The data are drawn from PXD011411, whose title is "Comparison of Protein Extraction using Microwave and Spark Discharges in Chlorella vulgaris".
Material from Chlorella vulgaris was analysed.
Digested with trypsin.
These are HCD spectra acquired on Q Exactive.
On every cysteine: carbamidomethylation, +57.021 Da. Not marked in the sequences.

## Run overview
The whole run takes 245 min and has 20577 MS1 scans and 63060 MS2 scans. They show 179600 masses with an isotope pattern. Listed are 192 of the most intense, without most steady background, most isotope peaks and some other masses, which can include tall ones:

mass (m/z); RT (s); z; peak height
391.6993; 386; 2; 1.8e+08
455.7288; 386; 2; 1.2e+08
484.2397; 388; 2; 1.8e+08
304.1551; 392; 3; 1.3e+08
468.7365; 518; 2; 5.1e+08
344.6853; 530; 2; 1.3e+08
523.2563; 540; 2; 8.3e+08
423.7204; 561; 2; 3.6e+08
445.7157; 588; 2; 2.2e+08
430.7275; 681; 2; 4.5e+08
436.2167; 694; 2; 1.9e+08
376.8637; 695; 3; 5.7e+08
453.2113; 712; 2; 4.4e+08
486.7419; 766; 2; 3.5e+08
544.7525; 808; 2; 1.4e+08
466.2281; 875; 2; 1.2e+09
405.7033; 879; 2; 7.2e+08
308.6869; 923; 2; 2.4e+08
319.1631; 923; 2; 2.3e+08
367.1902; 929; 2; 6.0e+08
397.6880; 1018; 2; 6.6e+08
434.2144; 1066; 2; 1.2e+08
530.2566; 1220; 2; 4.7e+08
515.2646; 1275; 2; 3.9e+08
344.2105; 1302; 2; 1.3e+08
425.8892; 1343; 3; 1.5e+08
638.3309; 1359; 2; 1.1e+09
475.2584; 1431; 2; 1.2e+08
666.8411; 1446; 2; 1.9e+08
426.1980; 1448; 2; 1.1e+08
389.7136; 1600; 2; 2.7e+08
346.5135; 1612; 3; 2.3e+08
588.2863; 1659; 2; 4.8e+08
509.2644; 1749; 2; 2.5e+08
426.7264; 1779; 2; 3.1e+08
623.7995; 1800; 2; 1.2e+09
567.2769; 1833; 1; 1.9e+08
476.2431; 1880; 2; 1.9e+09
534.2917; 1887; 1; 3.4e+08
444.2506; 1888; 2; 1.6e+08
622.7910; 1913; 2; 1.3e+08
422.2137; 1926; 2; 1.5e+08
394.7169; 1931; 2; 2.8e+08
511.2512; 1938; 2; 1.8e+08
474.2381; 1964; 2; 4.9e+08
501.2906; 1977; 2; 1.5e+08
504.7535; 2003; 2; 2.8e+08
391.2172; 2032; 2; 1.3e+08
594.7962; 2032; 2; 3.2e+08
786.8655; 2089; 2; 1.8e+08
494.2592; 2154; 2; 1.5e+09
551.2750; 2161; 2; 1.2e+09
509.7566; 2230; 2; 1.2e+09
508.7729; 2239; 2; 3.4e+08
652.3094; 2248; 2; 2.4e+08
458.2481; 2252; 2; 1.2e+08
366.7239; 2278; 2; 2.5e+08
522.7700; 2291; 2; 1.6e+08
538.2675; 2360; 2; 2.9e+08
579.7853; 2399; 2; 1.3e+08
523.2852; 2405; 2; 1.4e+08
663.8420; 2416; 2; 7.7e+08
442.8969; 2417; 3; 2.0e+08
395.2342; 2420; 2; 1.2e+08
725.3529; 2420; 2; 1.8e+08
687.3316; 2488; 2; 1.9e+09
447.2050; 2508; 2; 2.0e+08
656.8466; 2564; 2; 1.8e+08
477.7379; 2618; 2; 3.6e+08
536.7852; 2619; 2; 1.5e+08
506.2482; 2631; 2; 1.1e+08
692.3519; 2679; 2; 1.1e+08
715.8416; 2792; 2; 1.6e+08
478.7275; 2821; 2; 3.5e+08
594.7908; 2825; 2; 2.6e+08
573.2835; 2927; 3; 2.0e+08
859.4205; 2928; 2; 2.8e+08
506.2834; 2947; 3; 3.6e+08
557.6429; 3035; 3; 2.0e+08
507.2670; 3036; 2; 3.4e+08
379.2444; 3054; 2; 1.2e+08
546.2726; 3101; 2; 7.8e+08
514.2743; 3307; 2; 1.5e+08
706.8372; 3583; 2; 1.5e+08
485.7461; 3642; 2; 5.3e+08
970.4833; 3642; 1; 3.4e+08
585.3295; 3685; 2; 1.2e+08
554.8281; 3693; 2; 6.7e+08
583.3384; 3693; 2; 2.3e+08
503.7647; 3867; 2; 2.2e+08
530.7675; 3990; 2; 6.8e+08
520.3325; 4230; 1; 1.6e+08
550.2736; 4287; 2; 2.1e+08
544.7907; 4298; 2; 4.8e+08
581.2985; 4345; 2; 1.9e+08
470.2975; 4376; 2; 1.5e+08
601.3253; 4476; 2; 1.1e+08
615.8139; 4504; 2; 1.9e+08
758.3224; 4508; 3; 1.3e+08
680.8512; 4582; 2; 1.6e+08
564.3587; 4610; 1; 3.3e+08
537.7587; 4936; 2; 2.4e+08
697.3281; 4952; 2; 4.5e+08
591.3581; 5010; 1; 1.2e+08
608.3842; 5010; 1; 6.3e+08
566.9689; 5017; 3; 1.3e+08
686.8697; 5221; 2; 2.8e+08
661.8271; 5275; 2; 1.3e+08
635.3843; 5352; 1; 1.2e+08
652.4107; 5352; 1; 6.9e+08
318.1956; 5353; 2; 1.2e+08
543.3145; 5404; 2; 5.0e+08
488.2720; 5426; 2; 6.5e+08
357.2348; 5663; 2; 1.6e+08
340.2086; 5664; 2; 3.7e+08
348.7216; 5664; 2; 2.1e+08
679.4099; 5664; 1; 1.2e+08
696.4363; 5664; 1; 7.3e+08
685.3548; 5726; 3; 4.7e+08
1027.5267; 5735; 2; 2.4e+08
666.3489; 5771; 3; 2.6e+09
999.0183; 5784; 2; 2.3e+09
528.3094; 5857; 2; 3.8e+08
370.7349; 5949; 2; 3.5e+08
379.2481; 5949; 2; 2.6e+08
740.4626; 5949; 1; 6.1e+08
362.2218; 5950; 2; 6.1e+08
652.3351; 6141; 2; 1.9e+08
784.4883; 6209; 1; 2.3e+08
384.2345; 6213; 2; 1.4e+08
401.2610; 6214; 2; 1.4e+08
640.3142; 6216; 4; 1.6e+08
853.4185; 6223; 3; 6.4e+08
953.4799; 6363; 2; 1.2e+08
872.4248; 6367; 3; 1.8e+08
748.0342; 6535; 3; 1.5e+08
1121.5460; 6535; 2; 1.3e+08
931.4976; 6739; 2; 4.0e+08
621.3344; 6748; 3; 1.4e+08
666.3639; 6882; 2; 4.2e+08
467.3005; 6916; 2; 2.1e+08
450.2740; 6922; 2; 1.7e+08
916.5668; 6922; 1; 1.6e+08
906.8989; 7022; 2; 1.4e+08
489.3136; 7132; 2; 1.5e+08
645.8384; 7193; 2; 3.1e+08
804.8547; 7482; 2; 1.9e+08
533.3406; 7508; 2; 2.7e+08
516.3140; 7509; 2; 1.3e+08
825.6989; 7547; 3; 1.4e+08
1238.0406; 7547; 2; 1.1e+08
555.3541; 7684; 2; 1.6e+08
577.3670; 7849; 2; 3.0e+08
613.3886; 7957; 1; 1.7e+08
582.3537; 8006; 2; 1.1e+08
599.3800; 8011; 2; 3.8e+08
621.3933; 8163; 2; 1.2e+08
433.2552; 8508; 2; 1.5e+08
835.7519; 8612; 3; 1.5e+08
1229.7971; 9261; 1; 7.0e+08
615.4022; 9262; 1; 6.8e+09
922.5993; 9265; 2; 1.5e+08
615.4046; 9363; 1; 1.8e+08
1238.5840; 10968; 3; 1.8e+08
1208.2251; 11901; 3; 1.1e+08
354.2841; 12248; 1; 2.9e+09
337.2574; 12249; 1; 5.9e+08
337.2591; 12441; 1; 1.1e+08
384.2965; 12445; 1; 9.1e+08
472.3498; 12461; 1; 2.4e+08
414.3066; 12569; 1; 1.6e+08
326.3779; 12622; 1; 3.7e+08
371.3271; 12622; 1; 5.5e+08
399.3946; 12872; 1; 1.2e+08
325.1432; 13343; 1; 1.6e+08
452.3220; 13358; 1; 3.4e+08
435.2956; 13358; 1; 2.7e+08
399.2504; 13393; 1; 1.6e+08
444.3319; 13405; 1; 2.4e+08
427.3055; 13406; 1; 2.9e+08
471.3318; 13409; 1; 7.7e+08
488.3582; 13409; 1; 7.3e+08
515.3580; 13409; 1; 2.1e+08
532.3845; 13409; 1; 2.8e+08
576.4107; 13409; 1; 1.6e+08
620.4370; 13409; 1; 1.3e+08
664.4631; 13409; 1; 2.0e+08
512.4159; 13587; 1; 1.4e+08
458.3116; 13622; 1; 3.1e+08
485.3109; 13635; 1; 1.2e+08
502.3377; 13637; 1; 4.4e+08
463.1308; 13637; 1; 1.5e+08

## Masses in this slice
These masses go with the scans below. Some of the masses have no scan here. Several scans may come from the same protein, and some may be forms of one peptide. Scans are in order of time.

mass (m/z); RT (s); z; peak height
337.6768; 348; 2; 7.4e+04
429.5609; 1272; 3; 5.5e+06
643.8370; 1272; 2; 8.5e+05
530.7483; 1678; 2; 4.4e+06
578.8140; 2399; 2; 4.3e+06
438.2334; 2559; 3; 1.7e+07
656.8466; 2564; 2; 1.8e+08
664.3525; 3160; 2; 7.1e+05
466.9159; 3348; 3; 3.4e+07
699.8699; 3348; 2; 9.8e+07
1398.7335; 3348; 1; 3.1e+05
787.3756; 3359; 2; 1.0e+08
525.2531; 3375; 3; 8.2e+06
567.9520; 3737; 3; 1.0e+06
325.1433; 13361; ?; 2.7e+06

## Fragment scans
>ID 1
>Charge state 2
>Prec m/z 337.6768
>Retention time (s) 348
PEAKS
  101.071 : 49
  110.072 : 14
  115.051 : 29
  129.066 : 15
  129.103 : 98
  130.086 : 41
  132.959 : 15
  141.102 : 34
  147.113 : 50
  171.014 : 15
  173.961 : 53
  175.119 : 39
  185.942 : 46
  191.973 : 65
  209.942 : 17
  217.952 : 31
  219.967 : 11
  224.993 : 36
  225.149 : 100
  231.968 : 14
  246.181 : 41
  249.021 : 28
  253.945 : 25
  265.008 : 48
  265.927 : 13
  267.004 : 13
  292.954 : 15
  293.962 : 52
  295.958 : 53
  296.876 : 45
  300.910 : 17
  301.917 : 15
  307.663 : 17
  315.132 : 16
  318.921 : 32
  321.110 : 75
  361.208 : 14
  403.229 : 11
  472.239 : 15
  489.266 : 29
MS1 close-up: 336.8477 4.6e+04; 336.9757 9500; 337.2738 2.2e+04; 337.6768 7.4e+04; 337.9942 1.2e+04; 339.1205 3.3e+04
Candidate sequences:
1. GGAQDVK 0.85
Source protein: Antifreeze protein (D9Q98_007843, A0A9D4THP8)
Fragment assignments:
101.071,Imm-Q
115.051,b2
129.103,y1-H2O
130.086,y1-NH3
147.113,y1
246.181,y2
361.208,y3
472.239,y4-NH3
489.266,y4

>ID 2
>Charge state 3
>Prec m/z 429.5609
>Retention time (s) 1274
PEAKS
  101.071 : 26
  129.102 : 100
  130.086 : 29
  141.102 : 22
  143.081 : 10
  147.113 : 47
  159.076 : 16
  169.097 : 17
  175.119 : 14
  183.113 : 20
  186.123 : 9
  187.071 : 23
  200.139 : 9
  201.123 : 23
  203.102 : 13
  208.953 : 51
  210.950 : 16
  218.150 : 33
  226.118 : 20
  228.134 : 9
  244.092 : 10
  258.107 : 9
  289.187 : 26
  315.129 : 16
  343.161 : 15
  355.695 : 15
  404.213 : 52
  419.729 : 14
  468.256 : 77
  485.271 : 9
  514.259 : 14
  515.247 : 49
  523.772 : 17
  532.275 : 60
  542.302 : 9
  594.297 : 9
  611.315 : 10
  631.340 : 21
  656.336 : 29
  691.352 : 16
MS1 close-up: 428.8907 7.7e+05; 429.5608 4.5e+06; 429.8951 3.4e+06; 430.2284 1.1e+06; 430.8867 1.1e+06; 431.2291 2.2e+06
Candidate sequences:
1. VKDAAGNVQDAAK 0.99
Source protein: Antifreeze protein (D9Q98_007843, A0A9D4THP8)
Fragment assignments:
101.071,Imm-Q
129.102,y1-H2O
130.086,y1-NH3
143.081,AA internal
147.113,y1
159.076,DA-CO internal
187.071,DA internal
200.139,y2-H2O
201.123,y2-NH3
218.150,y2
228.134,VQ internal
244.092,QD internal
258.107,DAA internal
289.187,y3
315.129,QDA internal
343.161,VQD internal
404.213,y4
485.271,b5
514.259,y5-H2O
515.247,y5-NH3
532.275,y5
631.340,y6
656.336,b7

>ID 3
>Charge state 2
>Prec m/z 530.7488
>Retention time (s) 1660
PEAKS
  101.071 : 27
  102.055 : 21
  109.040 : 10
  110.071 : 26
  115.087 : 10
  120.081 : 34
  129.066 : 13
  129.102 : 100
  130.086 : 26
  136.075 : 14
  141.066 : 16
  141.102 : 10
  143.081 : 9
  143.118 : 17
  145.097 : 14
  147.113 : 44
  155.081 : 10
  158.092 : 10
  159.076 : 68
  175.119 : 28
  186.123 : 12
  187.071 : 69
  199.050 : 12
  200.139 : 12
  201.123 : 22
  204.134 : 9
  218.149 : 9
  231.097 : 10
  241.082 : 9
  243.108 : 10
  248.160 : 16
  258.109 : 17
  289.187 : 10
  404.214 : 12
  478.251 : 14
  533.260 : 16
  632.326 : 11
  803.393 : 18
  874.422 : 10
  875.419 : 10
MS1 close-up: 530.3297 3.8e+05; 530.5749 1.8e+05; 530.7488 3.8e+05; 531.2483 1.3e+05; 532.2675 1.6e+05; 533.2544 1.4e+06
Compared with scan 2, this peptide measures about 226.18 Da lighter. The peaks in common include that scan's y1, y2, y3 and y4.
Candidate sequences:
1. DAAGNVQ[Deamidated]DAAK 0.98
Source protein: Antifreeze protein (D9Q98_007843, A0A9D4THP8)
Fragment assignments:
101.071,AG-CO internal
115.087,AA-CO internal
129.066,AG internal
129.102,y1-H2O
130.086,y1-NH3
143.081,AA internal
147.113,y1
159.076,a2
187.071,b2
200.139,y2-H2O
201.123,y2-NH3
218.149,y2
243.108,AGN internal
258.109,b3
289.187,y3
404.214,y4
533.260,y5
632.326,y6
803.393,y8
874.422,y9
875.419,y9 iso1

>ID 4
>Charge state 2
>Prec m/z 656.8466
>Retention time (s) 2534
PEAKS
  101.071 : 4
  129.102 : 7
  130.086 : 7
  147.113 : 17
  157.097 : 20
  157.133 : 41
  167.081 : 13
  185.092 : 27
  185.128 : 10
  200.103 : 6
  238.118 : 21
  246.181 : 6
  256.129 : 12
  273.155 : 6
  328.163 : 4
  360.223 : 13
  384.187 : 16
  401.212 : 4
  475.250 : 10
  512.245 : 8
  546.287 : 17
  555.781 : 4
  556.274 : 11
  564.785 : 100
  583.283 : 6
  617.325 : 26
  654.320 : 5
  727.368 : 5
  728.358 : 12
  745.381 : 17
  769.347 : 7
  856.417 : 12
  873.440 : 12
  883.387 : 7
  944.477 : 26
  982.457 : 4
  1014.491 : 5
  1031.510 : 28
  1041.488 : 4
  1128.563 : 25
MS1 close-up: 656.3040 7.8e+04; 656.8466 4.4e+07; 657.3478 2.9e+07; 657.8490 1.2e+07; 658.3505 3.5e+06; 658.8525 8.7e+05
Candidate sequences:
1. ALPSAQQAADNVK 0.99
Source protein: Antifreeze protein (D9Q98_007843, A0A9D4THP8)
Fragment assignments:
101.071,Imm-Q
129.102,y1-H2O
130.086,y1-NH3
147.113,y1
157.097,PS-CO internal
157.133,a2
167.081,PS-H2O internal
185.092,PS internal
185.128,b2
200.103,AQ internal
238.118,PSA-H2O internal
246.181,y2
256.129,PSA internal
328.163,AQQ internal
360.223,y3
384.187,PSAQ internal
475.250,y4
512.245,PSAQQ internal
546.287,y5
555.781,y11-H2O^2
556.274,y11-NH3^2
564.785,y11^2
583.283,PSAQQA internal
617.325,y6
727.368,y7-H2O
728.358,y7-NH3
745.381,y7
856.417,y8-NH3
873.440,y8
944.477,y9
1014.491,y10-NH3
1031.510,y10
1128.563,y11

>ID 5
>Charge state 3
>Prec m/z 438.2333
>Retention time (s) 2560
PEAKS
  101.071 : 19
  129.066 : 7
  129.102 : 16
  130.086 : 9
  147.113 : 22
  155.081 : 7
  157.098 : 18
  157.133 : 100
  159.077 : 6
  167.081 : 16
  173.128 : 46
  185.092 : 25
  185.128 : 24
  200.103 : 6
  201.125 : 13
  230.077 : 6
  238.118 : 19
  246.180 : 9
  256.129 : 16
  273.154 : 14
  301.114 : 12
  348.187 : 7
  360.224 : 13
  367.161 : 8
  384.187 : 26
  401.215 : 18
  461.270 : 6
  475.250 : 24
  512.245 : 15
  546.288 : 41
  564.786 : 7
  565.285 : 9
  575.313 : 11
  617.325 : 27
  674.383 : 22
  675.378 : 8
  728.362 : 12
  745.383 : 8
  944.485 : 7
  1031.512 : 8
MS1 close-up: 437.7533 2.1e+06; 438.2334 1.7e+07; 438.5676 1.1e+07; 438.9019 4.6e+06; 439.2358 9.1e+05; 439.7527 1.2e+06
The same neutral mass as scan 4, at another charge and at about the same time. Shared peaks include that scan's y3, y4, y5, y6, y7, y9, y10 and y11^2.
Candidate sequences:
1. ALPSAQQAADNVK 0.99
Source protein: Antifreeze protein (D9Q98_007843, A0A9D4THP8)
Fragment assignments:
101.071,Imm-Q
129.102,y1-H2O
130.086,y1-NH3
147.113,y1
157.098,PS-CO internal
157.133,a2
159.077,SA internal
167.081,PS-H2O internal
185.092,PS internal
185.128,b2
200.103,AQ internal
230.077,DN internal
238.118,PSA-H2O internal
246.180,y2
256.129,PSA internal
301.114,ADN internal
360.224,y3
384.187,PSAQ internal
475.250,y4
512.245,PSAQQ internal
546.288,y5
564.786,y11^2
565.285,y11^2 iso1
617.325,y6
728.362,y7-NH3
745.383,y7
944.485,y9
1031.512,y10

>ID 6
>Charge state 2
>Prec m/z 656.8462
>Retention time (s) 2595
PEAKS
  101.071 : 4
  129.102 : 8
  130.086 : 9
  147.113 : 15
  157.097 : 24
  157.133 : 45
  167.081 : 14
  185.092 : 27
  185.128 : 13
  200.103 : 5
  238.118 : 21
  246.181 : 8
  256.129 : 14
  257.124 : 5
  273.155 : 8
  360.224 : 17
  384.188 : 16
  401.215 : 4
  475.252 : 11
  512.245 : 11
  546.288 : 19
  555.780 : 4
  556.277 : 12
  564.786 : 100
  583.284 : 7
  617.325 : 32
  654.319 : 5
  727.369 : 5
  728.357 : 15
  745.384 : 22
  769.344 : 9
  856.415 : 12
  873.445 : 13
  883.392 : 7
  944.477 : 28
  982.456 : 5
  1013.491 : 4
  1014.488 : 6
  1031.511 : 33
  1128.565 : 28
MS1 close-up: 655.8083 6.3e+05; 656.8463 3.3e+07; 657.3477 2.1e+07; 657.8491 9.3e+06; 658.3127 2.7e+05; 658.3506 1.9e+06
The same neutral mass as scan 5, at another charge. Recurring here: that scan's y3, y4, y5, y6, y7, y9, y10 and y11^2.
Candidate sequences:
1. ALPSAQQAADNVK 0.99
Source protein: Antifreeze protein (D9Q98_007843, A0A9D4THP8)
Fragment assignments:
101.071,Imm-Q
129.102,y1-H2O
130.086,y1-NH3
147.113,y1
157.097,PS-CO internal
157.133,a2
167.081,PS-H2O internal
185.092,PS internal
185.128,b2
200.103,AQ internal
238.118,PSA-H2O internal
246.181,y2
256.129,PSA internal
257.124,QQ internal
360.224,y3
384.188,PSAQ internal
475.252,y4
512.245,PSAQQ internal
546.288,y5
555.780,y11-H2O^2
556.277,y11-NH3^2
564.786,y11^2
583.284,PSAQQA internal
617.325,y6
727.369,y7-H2O
728.357,y7-NH3
745.384,y7
856.415,y8-NH3
873.445,y8
944.477,y9
1014.488,y10-NH3
1031.511,y10
1128.565,y11

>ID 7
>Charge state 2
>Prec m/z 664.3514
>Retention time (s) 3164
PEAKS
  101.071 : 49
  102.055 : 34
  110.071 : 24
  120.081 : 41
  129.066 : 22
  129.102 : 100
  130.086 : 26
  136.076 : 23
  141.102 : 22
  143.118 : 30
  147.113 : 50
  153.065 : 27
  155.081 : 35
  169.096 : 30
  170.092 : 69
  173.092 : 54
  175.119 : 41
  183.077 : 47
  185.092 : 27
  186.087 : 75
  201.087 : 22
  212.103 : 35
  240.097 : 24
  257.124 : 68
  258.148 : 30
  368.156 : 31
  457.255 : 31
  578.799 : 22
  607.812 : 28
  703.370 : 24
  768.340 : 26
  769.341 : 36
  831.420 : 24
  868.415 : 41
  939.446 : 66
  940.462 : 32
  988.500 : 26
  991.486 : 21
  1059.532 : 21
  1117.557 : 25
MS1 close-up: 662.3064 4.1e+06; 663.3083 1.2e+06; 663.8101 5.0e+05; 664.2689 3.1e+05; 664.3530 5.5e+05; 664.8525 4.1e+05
Candidate sequences:
1. LPSAQQAVDATAR 0.75
2. TAAPRM[Oxidation]RAFYK 0.15
The fragments do not clearly separate these candidates.
Source protein: Antifreeze protein (D9Q98_007843, A0A9D4THP8), if the peptide is right
Fragment assignments (best match):
101.071,Imm-Q
175.119,y1
607.812,y12^2
703.370,y7
831.420,y8
1117.557,y11

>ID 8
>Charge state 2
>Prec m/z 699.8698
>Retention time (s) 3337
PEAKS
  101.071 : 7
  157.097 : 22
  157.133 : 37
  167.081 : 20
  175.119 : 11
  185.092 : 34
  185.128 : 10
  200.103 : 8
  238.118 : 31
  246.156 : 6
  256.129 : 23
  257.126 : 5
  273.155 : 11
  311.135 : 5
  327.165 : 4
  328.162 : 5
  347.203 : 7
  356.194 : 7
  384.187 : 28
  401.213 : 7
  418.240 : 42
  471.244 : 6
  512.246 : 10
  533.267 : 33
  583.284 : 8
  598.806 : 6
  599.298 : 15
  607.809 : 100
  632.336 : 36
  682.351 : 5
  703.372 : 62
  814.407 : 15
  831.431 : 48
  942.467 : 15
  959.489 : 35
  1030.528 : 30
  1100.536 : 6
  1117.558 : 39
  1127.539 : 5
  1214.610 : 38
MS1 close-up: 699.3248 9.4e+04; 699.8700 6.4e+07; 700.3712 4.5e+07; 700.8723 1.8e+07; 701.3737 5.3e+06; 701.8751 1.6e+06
Candidate sequences:
1. ALPSAQQAVDATAR 0.99
Source protein: Antifreeze protein (D9Q98_007843, A0A9D4THP8)
Fragment assignments:
101.071,Imm-Q
157.097,PS-CO internal
157.133,a2
167.081,PS-H2O internal
175.119,y1
185.092,PS internal
185.128,b2
200.103,AQ internal
238.118,PSA-H2O internal
246.156,y2
256.129,PSA internal
257.126,QQ internal
328.162,AQQ internal
347.203,y3
384.187,PSAQ internal
401.213,y4-NH3
418.240,y4
471.244,y9-H2O^2
512.246,PSAQQ internal
533.267,y5
583.284,PSAQQA internal
598.806,y12-H2O^2
599.298,y12-NH3^2
607.809,y12^2
632.336,y6
703.372,y7
814.407,y8-NH3
831.431,y8
942.467,y9-NH3
959.489,y9
1030.528,y10
1100.536,y11-NH3
1117.558,y11
1214.610,y12

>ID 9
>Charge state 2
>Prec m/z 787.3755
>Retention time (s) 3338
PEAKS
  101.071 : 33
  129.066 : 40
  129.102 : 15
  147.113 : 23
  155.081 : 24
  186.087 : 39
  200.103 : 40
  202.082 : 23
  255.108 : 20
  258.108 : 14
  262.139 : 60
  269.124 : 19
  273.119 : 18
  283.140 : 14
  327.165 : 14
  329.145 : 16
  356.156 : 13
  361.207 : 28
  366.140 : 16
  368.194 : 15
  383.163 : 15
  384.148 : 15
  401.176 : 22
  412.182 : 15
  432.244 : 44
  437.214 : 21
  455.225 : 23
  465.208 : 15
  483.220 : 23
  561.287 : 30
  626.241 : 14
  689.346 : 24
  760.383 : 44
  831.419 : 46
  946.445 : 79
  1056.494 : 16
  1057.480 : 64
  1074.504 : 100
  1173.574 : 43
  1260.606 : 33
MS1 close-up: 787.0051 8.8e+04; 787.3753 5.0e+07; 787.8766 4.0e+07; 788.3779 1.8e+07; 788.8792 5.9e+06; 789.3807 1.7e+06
Candidate sequences:
1. GAANSVQDAAQEAVDK 0.99
Source protein: Antifreeze protein (D9Q98_007843, A0A9D4THP8)
Fragment assignments:
101.071,a2
129.066,b2
129.102,y1-H2O
147.113,y1
186.087,AN internal
200.103,b3
202.082,NS internal
255.108,ANS-H2O internal
258.108,QE internal
262.139,y2
273.119,ANS internal
329.145,AQE internal
361.207,y3
383.163,b5-H2O
384.148,b5-NH3
401.176,b5
432.244,y4
465.208,y9-NH3^2
483.220,b6-NH3
561.287,y5
689.346,y6
760.383,y7
831.419,y8
946.445,y9
1056.494,y10-H2O
1057.480,y10-NH3
1074.504,y10
1173.574,y11
1260.606,y12

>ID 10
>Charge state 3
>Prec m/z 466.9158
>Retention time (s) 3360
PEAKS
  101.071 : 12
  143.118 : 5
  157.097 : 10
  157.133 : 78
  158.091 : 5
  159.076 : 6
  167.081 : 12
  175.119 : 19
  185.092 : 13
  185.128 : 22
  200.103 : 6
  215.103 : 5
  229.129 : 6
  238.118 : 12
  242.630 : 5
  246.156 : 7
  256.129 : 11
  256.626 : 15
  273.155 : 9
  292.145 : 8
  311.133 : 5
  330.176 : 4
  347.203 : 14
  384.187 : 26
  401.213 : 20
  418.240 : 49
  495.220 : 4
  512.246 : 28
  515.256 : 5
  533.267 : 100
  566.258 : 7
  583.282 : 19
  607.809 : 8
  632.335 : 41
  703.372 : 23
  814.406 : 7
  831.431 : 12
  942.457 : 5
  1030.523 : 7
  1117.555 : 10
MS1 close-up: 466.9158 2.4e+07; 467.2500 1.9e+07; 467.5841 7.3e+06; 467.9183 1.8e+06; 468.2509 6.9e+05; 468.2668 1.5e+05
The same neutral mass as scan 8, at another charge and at about the same time. Shared peaks include that scan's y4, y5, y6, y7, y8, y10, y11 and y12^2.
Candidate sequences:
1. ALPSAQQAVDATAR 0.99
Source protein: Antifreeze protein (D9Q98_007843, A0A9D4THP8)
Fragment assignments:
101.071,Imm-Q
157.097,PS-CO internal
157.133,a2
158.091,y1-NH3
159.076,SA internal
167.081,PS-H2O internal
175.119,y1
185.092,PS internal
185.128,b2
200.103,AQ internal
215.103,VD internal
229.129,y2-NH3
238.118,PSA-H2O internal
246.156,y2
256.129,PSA internal
330.176,y3-NH3
347.203,y3
384.187,PSAQ internal
401.213,y4-NH3
418.240,y4
512.246,PSAQQ internal
515.256,y5-H2O
533.267,y5
583.282,PSAQQA internal
607.809,y12^2
632.335,y6
703.372,y7
814.406,y8-NH3
831.431,y8
942.457,y9-NH3
1030.523,y10
1117.555,y11

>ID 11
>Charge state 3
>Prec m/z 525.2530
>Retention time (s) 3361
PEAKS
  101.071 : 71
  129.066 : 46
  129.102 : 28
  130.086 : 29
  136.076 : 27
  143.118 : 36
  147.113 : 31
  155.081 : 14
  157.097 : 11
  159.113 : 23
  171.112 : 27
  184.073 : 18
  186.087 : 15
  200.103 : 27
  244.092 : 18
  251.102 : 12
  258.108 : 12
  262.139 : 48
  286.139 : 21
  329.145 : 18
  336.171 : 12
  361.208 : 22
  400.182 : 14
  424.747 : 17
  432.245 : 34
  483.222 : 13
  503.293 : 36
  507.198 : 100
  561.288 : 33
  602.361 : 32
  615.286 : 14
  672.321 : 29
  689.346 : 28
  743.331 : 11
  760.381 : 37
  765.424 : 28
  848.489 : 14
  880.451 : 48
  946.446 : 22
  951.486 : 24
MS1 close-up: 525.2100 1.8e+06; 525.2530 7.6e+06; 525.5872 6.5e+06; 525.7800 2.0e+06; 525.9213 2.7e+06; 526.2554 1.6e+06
Same neutral mass as scan 9, in a different charge state and at about the same time. Recurring here: that scan's y1, y2, y3, y4, y5, y6, y7 and y9.
Candidate sequences:
1. GAANSVQDAAQEAVDK 0.99
Source protein: Antifreeze protein (D9Q98_007843, A0A9D4THP8)
Fragment assignments:
101.071,a2
129.066,b2
129.102,y1-H2O
130.086,y1-NH3
147.113,y1
186.087,AN internal
200.103,b3
244.092,QD internal
258.108,QE internal
262.139,y2
329.145,AQE internal
336.171,y6-H2O^2
361.208,y3
400.182,AAQE internal
432.245,y4
483.222,b6-NH3
561.288,y5
672.321,y6-NH3
689.346,y6
743.331,b8
760.381,y7
946.446,y9
Apparently also in the isolation window: VADYVSQLR/2 at m/z 525.78, with b2 171.112, b3 286.139, y4 503.293, y5 602.361, y6 765.424, y7 880.451, y8 951.486

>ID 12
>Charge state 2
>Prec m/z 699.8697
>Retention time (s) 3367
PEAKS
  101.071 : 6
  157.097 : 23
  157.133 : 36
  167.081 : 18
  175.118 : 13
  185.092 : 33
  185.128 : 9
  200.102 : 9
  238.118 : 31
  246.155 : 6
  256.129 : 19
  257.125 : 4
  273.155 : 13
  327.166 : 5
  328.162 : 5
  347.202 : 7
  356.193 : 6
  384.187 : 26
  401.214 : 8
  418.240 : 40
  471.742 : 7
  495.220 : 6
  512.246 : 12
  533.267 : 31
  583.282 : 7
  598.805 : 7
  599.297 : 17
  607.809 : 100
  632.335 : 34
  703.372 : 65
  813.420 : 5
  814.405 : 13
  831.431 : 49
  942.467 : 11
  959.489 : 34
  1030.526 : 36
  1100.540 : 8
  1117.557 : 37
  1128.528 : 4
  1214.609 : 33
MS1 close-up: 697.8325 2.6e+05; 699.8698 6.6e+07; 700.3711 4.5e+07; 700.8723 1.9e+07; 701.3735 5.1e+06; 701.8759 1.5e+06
The same precursor as scan 8. Recurring here: that scan's y6, y7, y8, y9, y10, y11, y12 and y12^2.
Candidate sequences:
1. ALPSAQQAVDATAR 0.99
Source protein: Antifreeze protein (D9Q98_007843, A0A9D4THP8)
Fragment assignments:
101.071,Imm-Q
157.097,PS-CO internal
157.133,a2
167.081,PS-H2O internal
175.118,y1
185.092,PS internal
185.128,b2
200.102,AQ internal
238.118,PSA-H2O internal
246.155,y2
256.129,PSA internal
257.125,QQ internal
328.162,AQQ internal
347.202,y3
384.187,PSAQ internal
401.214,y4-NH3
418.240,y4
512.246,PSAQQ internal
533.267,y5
583.282,PSAQQA internal
598.805,y12-H2O^2
599.297,y12-NH3^2
607.809,y12^2
632.335,y6
703.372,y7
813.420,y8-H2O
814.405,y8-NH3
831.431,y8
942.467,y9-NH3
959.489,y9
1030.526,y10
1100.540,y11-NH3
1117.557,y11
1214.609,y12

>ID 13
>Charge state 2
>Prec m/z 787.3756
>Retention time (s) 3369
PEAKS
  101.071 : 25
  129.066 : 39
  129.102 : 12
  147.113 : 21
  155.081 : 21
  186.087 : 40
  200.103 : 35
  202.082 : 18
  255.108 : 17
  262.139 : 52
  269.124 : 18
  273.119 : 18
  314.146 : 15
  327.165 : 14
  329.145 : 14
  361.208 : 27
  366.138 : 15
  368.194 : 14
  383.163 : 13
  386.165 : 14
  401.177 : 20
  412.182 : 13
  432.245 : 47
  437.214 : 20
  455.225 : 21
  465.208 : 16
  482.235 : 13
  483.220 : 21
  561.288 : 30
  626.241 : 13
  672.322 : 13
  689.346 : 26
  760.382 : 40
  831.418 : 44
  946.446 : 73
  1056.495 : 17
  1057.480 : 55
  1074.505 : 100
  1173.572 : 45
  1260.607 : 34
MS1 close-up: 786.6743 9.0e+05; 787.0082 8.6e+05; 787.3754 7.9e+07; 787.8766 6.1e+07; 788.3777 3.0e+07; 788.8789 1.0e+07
Same precursor as scan 9. The peaks in common include scan 9's y5, y6, y7, y8, y9, y10, y11 and y12.
Candidate sequences:
1. GAANSVQDAAQEAVDK 0.99
Source protein: Antifreeze protein (D9Q98_007843, A0A9D4THP8)
Fragment assignments:
101.071,a2
129.066,b2
129.102,y1-H2O
147.113,y1
186.087,AN internal
200.103,b3
202.082,NS internal
255.108,ANS-H2O internal
262.139,y2
273.119,ANS internal
314.146,b4
329.145,AQE internal
361.208,y3
383.163,b5-H2O
386.165,QDAA internal
401.177,b5
432.245,y4
465.208,y9-NH3^2
482.235,b6-H2O
483.220,b6-NH3
561.288,y5
672.322,y6-NH3
689.346,y6
760.382,y7
831.418,y8
946.446,y9
1056.495,y10-H2O
1057.480,y10-NH3
1074.505,y10
1173.572,y11
1260.607,y12

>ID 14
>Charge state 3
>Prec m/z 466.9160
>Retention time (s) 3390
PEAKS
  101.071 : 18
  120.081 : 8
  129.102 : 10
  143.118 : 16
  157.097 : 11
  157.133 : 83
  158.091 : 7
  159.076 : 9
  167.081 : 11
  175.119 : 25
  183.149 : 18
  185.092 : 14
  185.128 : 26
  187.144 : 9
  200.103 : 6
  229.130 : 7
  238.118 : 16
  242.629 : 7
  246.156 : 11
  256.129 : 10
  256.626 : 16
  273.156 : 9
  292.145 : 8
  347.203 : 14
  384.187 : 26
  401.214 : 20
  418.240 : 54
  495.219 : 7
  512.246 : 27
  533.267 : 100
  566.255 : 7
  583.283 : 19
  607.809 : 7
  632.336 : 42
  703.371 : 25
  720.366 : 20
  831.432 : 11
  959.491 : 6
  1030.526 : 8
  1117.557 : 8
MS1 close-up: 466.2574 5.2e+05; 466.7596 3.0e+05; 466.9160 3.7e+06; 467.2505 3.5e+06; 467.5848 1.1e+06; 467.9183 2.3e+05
The same precursor as scan 10. Shared peaks include scan 10's y4, y5, y6, y7, y8, y10, y11 and y12^2.
Candidate sequences:
1. ALPSAQQAVDATAR 0.99
Source protein: Antifreeze protein (D9Q98_007843, A0A9D4THP8)
Fragment assignments:
101.071,Imm-Q
157.097,PS-CO internal
157.133,a2
158.091,y1-NH3
159.076,SA internal
167.081,PS-H2O internal
175.119,y1
185.092,PS internal
185.128,b2
200.103,AQ internal
229.130,y2-NH3
238.118,PSA-H2O internal
246.156,y2
256.129,PSA internal
347.203,y3
384.187,PSAQ internal
401.214,y4-NH3
418.240,y4
512.246,PSAQQ internal
533.267,y5
583.283,PSAQQA internal
607.809,y12^2
632.336,y6
703.371,y7
831.432,y8
959.491,y9
1030.526,y10
1117.557,y11

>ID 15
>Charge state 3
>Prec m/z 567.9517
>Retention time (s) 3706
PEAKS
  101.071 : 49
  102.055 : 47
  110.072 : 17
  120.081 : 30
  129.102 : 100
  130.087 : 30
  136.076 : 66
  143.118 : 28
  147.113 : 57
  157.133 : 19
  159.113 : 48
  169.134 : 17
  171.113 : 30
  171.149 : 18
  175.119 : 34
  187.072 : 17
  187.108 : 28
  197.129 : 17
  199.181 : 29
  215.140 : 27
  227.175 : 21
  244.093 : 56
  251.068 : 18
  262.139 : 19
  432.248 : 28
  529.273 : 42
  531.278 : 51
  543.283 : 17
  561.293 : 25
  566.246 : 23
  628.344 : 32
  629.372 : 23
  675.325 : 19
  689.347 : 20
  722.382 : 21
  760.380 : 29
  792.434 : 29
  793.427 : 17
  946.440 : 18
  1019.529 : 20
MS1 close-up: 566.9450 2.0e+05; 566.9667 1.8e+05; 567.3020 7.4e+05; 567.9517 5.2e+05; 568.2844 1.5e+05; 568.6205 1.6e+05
Compared with scan 11, this peptide measures about 128.10 Da heavier. Shared peaks include scan 11's y1, y2, y4, y5, y6, y7 and y9.
Candidate sequences:
1. KGAANSVQDAAQEAVDK 0.99
Source protein: Antifreeze protein (D9Q98_007843, A0A9D4THP8)
Fragment assignments:
101.071,Imm-Q
102.055,Imm-E
120.081,b3-H2O^2
129.102,y1-H2O
130.087,y1-NH3
147.113,y1
262.139,y2
432.248,y4
529.273,b6
543.283,y5-H2O
561.293,y5
628.344,b7
689.347,y6
760.380,y7
946.440,y9

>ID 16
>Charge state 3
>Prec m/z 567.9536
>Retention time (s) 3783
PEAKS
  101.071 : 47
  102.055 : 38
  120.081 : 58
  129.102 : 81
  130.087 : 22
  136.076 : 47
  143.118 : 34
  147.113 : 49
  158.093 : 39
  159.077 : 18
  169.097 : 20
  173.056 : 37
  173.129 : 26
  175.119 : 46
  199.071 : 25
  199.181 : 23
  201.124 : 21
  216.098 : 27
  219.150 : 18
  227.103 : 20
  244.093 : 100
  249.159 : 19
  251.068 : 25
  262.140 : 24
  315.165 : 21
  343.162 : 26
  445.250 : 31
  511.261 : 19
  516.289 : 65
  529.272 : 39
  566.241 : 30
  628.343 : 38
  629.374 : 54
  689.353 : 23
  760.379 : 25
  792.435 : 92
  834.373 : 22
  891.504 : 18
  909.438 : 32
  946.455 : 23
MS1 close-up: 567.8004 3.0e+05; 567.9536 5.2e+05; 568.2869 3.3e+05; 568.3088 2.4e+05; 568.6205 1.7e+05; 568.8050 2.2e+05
The same precursor as scan 15. Shared peaks include that scan's b6, b7, y1, y2, y6, y7 and y9.
Candidate sequences:
1. KGAANSVQDAAQEAVDK 0.90
Source protein: Antifreeze protein (D9Q98_007843, A0A9D4THP8)
Fragment assignments:
101.071,Imm-Q
102.055,Imm-E
120.081,b3-H2O^2
129.102,y1-H2O
130.087,y1-NH3
147.113,y1
169.097,b2-NH3
262.140,y2
315.165,SVQ internal
343.162,VQD internal
511.261,b6-H2O
529.272,b6
628.343,b7
689.353,y6
760.379,y7
946.455,y9

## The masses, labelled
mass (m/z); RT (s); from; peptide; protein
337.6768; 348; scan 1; GGAQDVK; Antifreeze protein (A0A9D4THP8)
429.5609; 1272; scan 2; VKDAAGNVQDAAK; Antifreeze protein (A0A9D4THP8)
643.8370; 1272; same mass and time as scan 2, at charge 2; VKDAAGNVQDAAK; Antifreeze protein (A0A9D4THP8)
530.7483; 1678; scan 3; DAAGNVQ[Deamidated]DAAK; Antifreeze protein (A0A9D4THP8)
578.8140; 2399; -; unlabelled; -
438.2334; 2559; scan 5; ALPSAQQAADNVK; Antifreeze protein (A0A9D4THP8)
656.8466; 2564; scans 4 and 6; ALPSAQQAADNVK; Antifreeze protein (A0A9D4THP8)
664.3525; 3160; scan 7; LPSAQQAVDATAR (uncertain); Antifreeze protein (A0A9D4THP8), if the peptide is right
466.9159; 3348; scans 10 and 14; ALPSAQQAVDATAR; Antifreeze protein (A0A9D4THP8)
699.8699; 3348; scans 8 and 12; ALPSAQQAVDATAR; Antifreeze protein (A0A9D4THP8)
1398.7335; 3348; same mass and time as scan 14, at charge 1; ALPSAQQAVDATAR; Antifreeze protein (A0A9D4THP8)
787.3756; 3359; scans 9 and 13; GAANSVQDAAQEAVDK; Antifreeze protein (A0A9D4THP8)
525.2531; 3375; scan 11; GAANSVQDAAQEAVDK; Antifreeze protein (A0A9D4THP8)
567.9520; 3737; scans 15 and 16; KGAANSVQDAAQEAVDK; Antifreeze protein (A0A9D4THP8)
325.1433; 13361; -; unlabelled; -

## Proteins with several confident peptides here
- Scans 1, 2, 3, 4, 5, 6, 8, 9, 10, 11, 12, 13, 14, 15 and 16: 7 peptides of Antifreeze protein (D9Q98_007843, A0A9D4THP8). These scans cover residues 146-156, 175-181, 200-223, 401-414 and 417-433 of its 597 residues. Scan 7 may belong here too.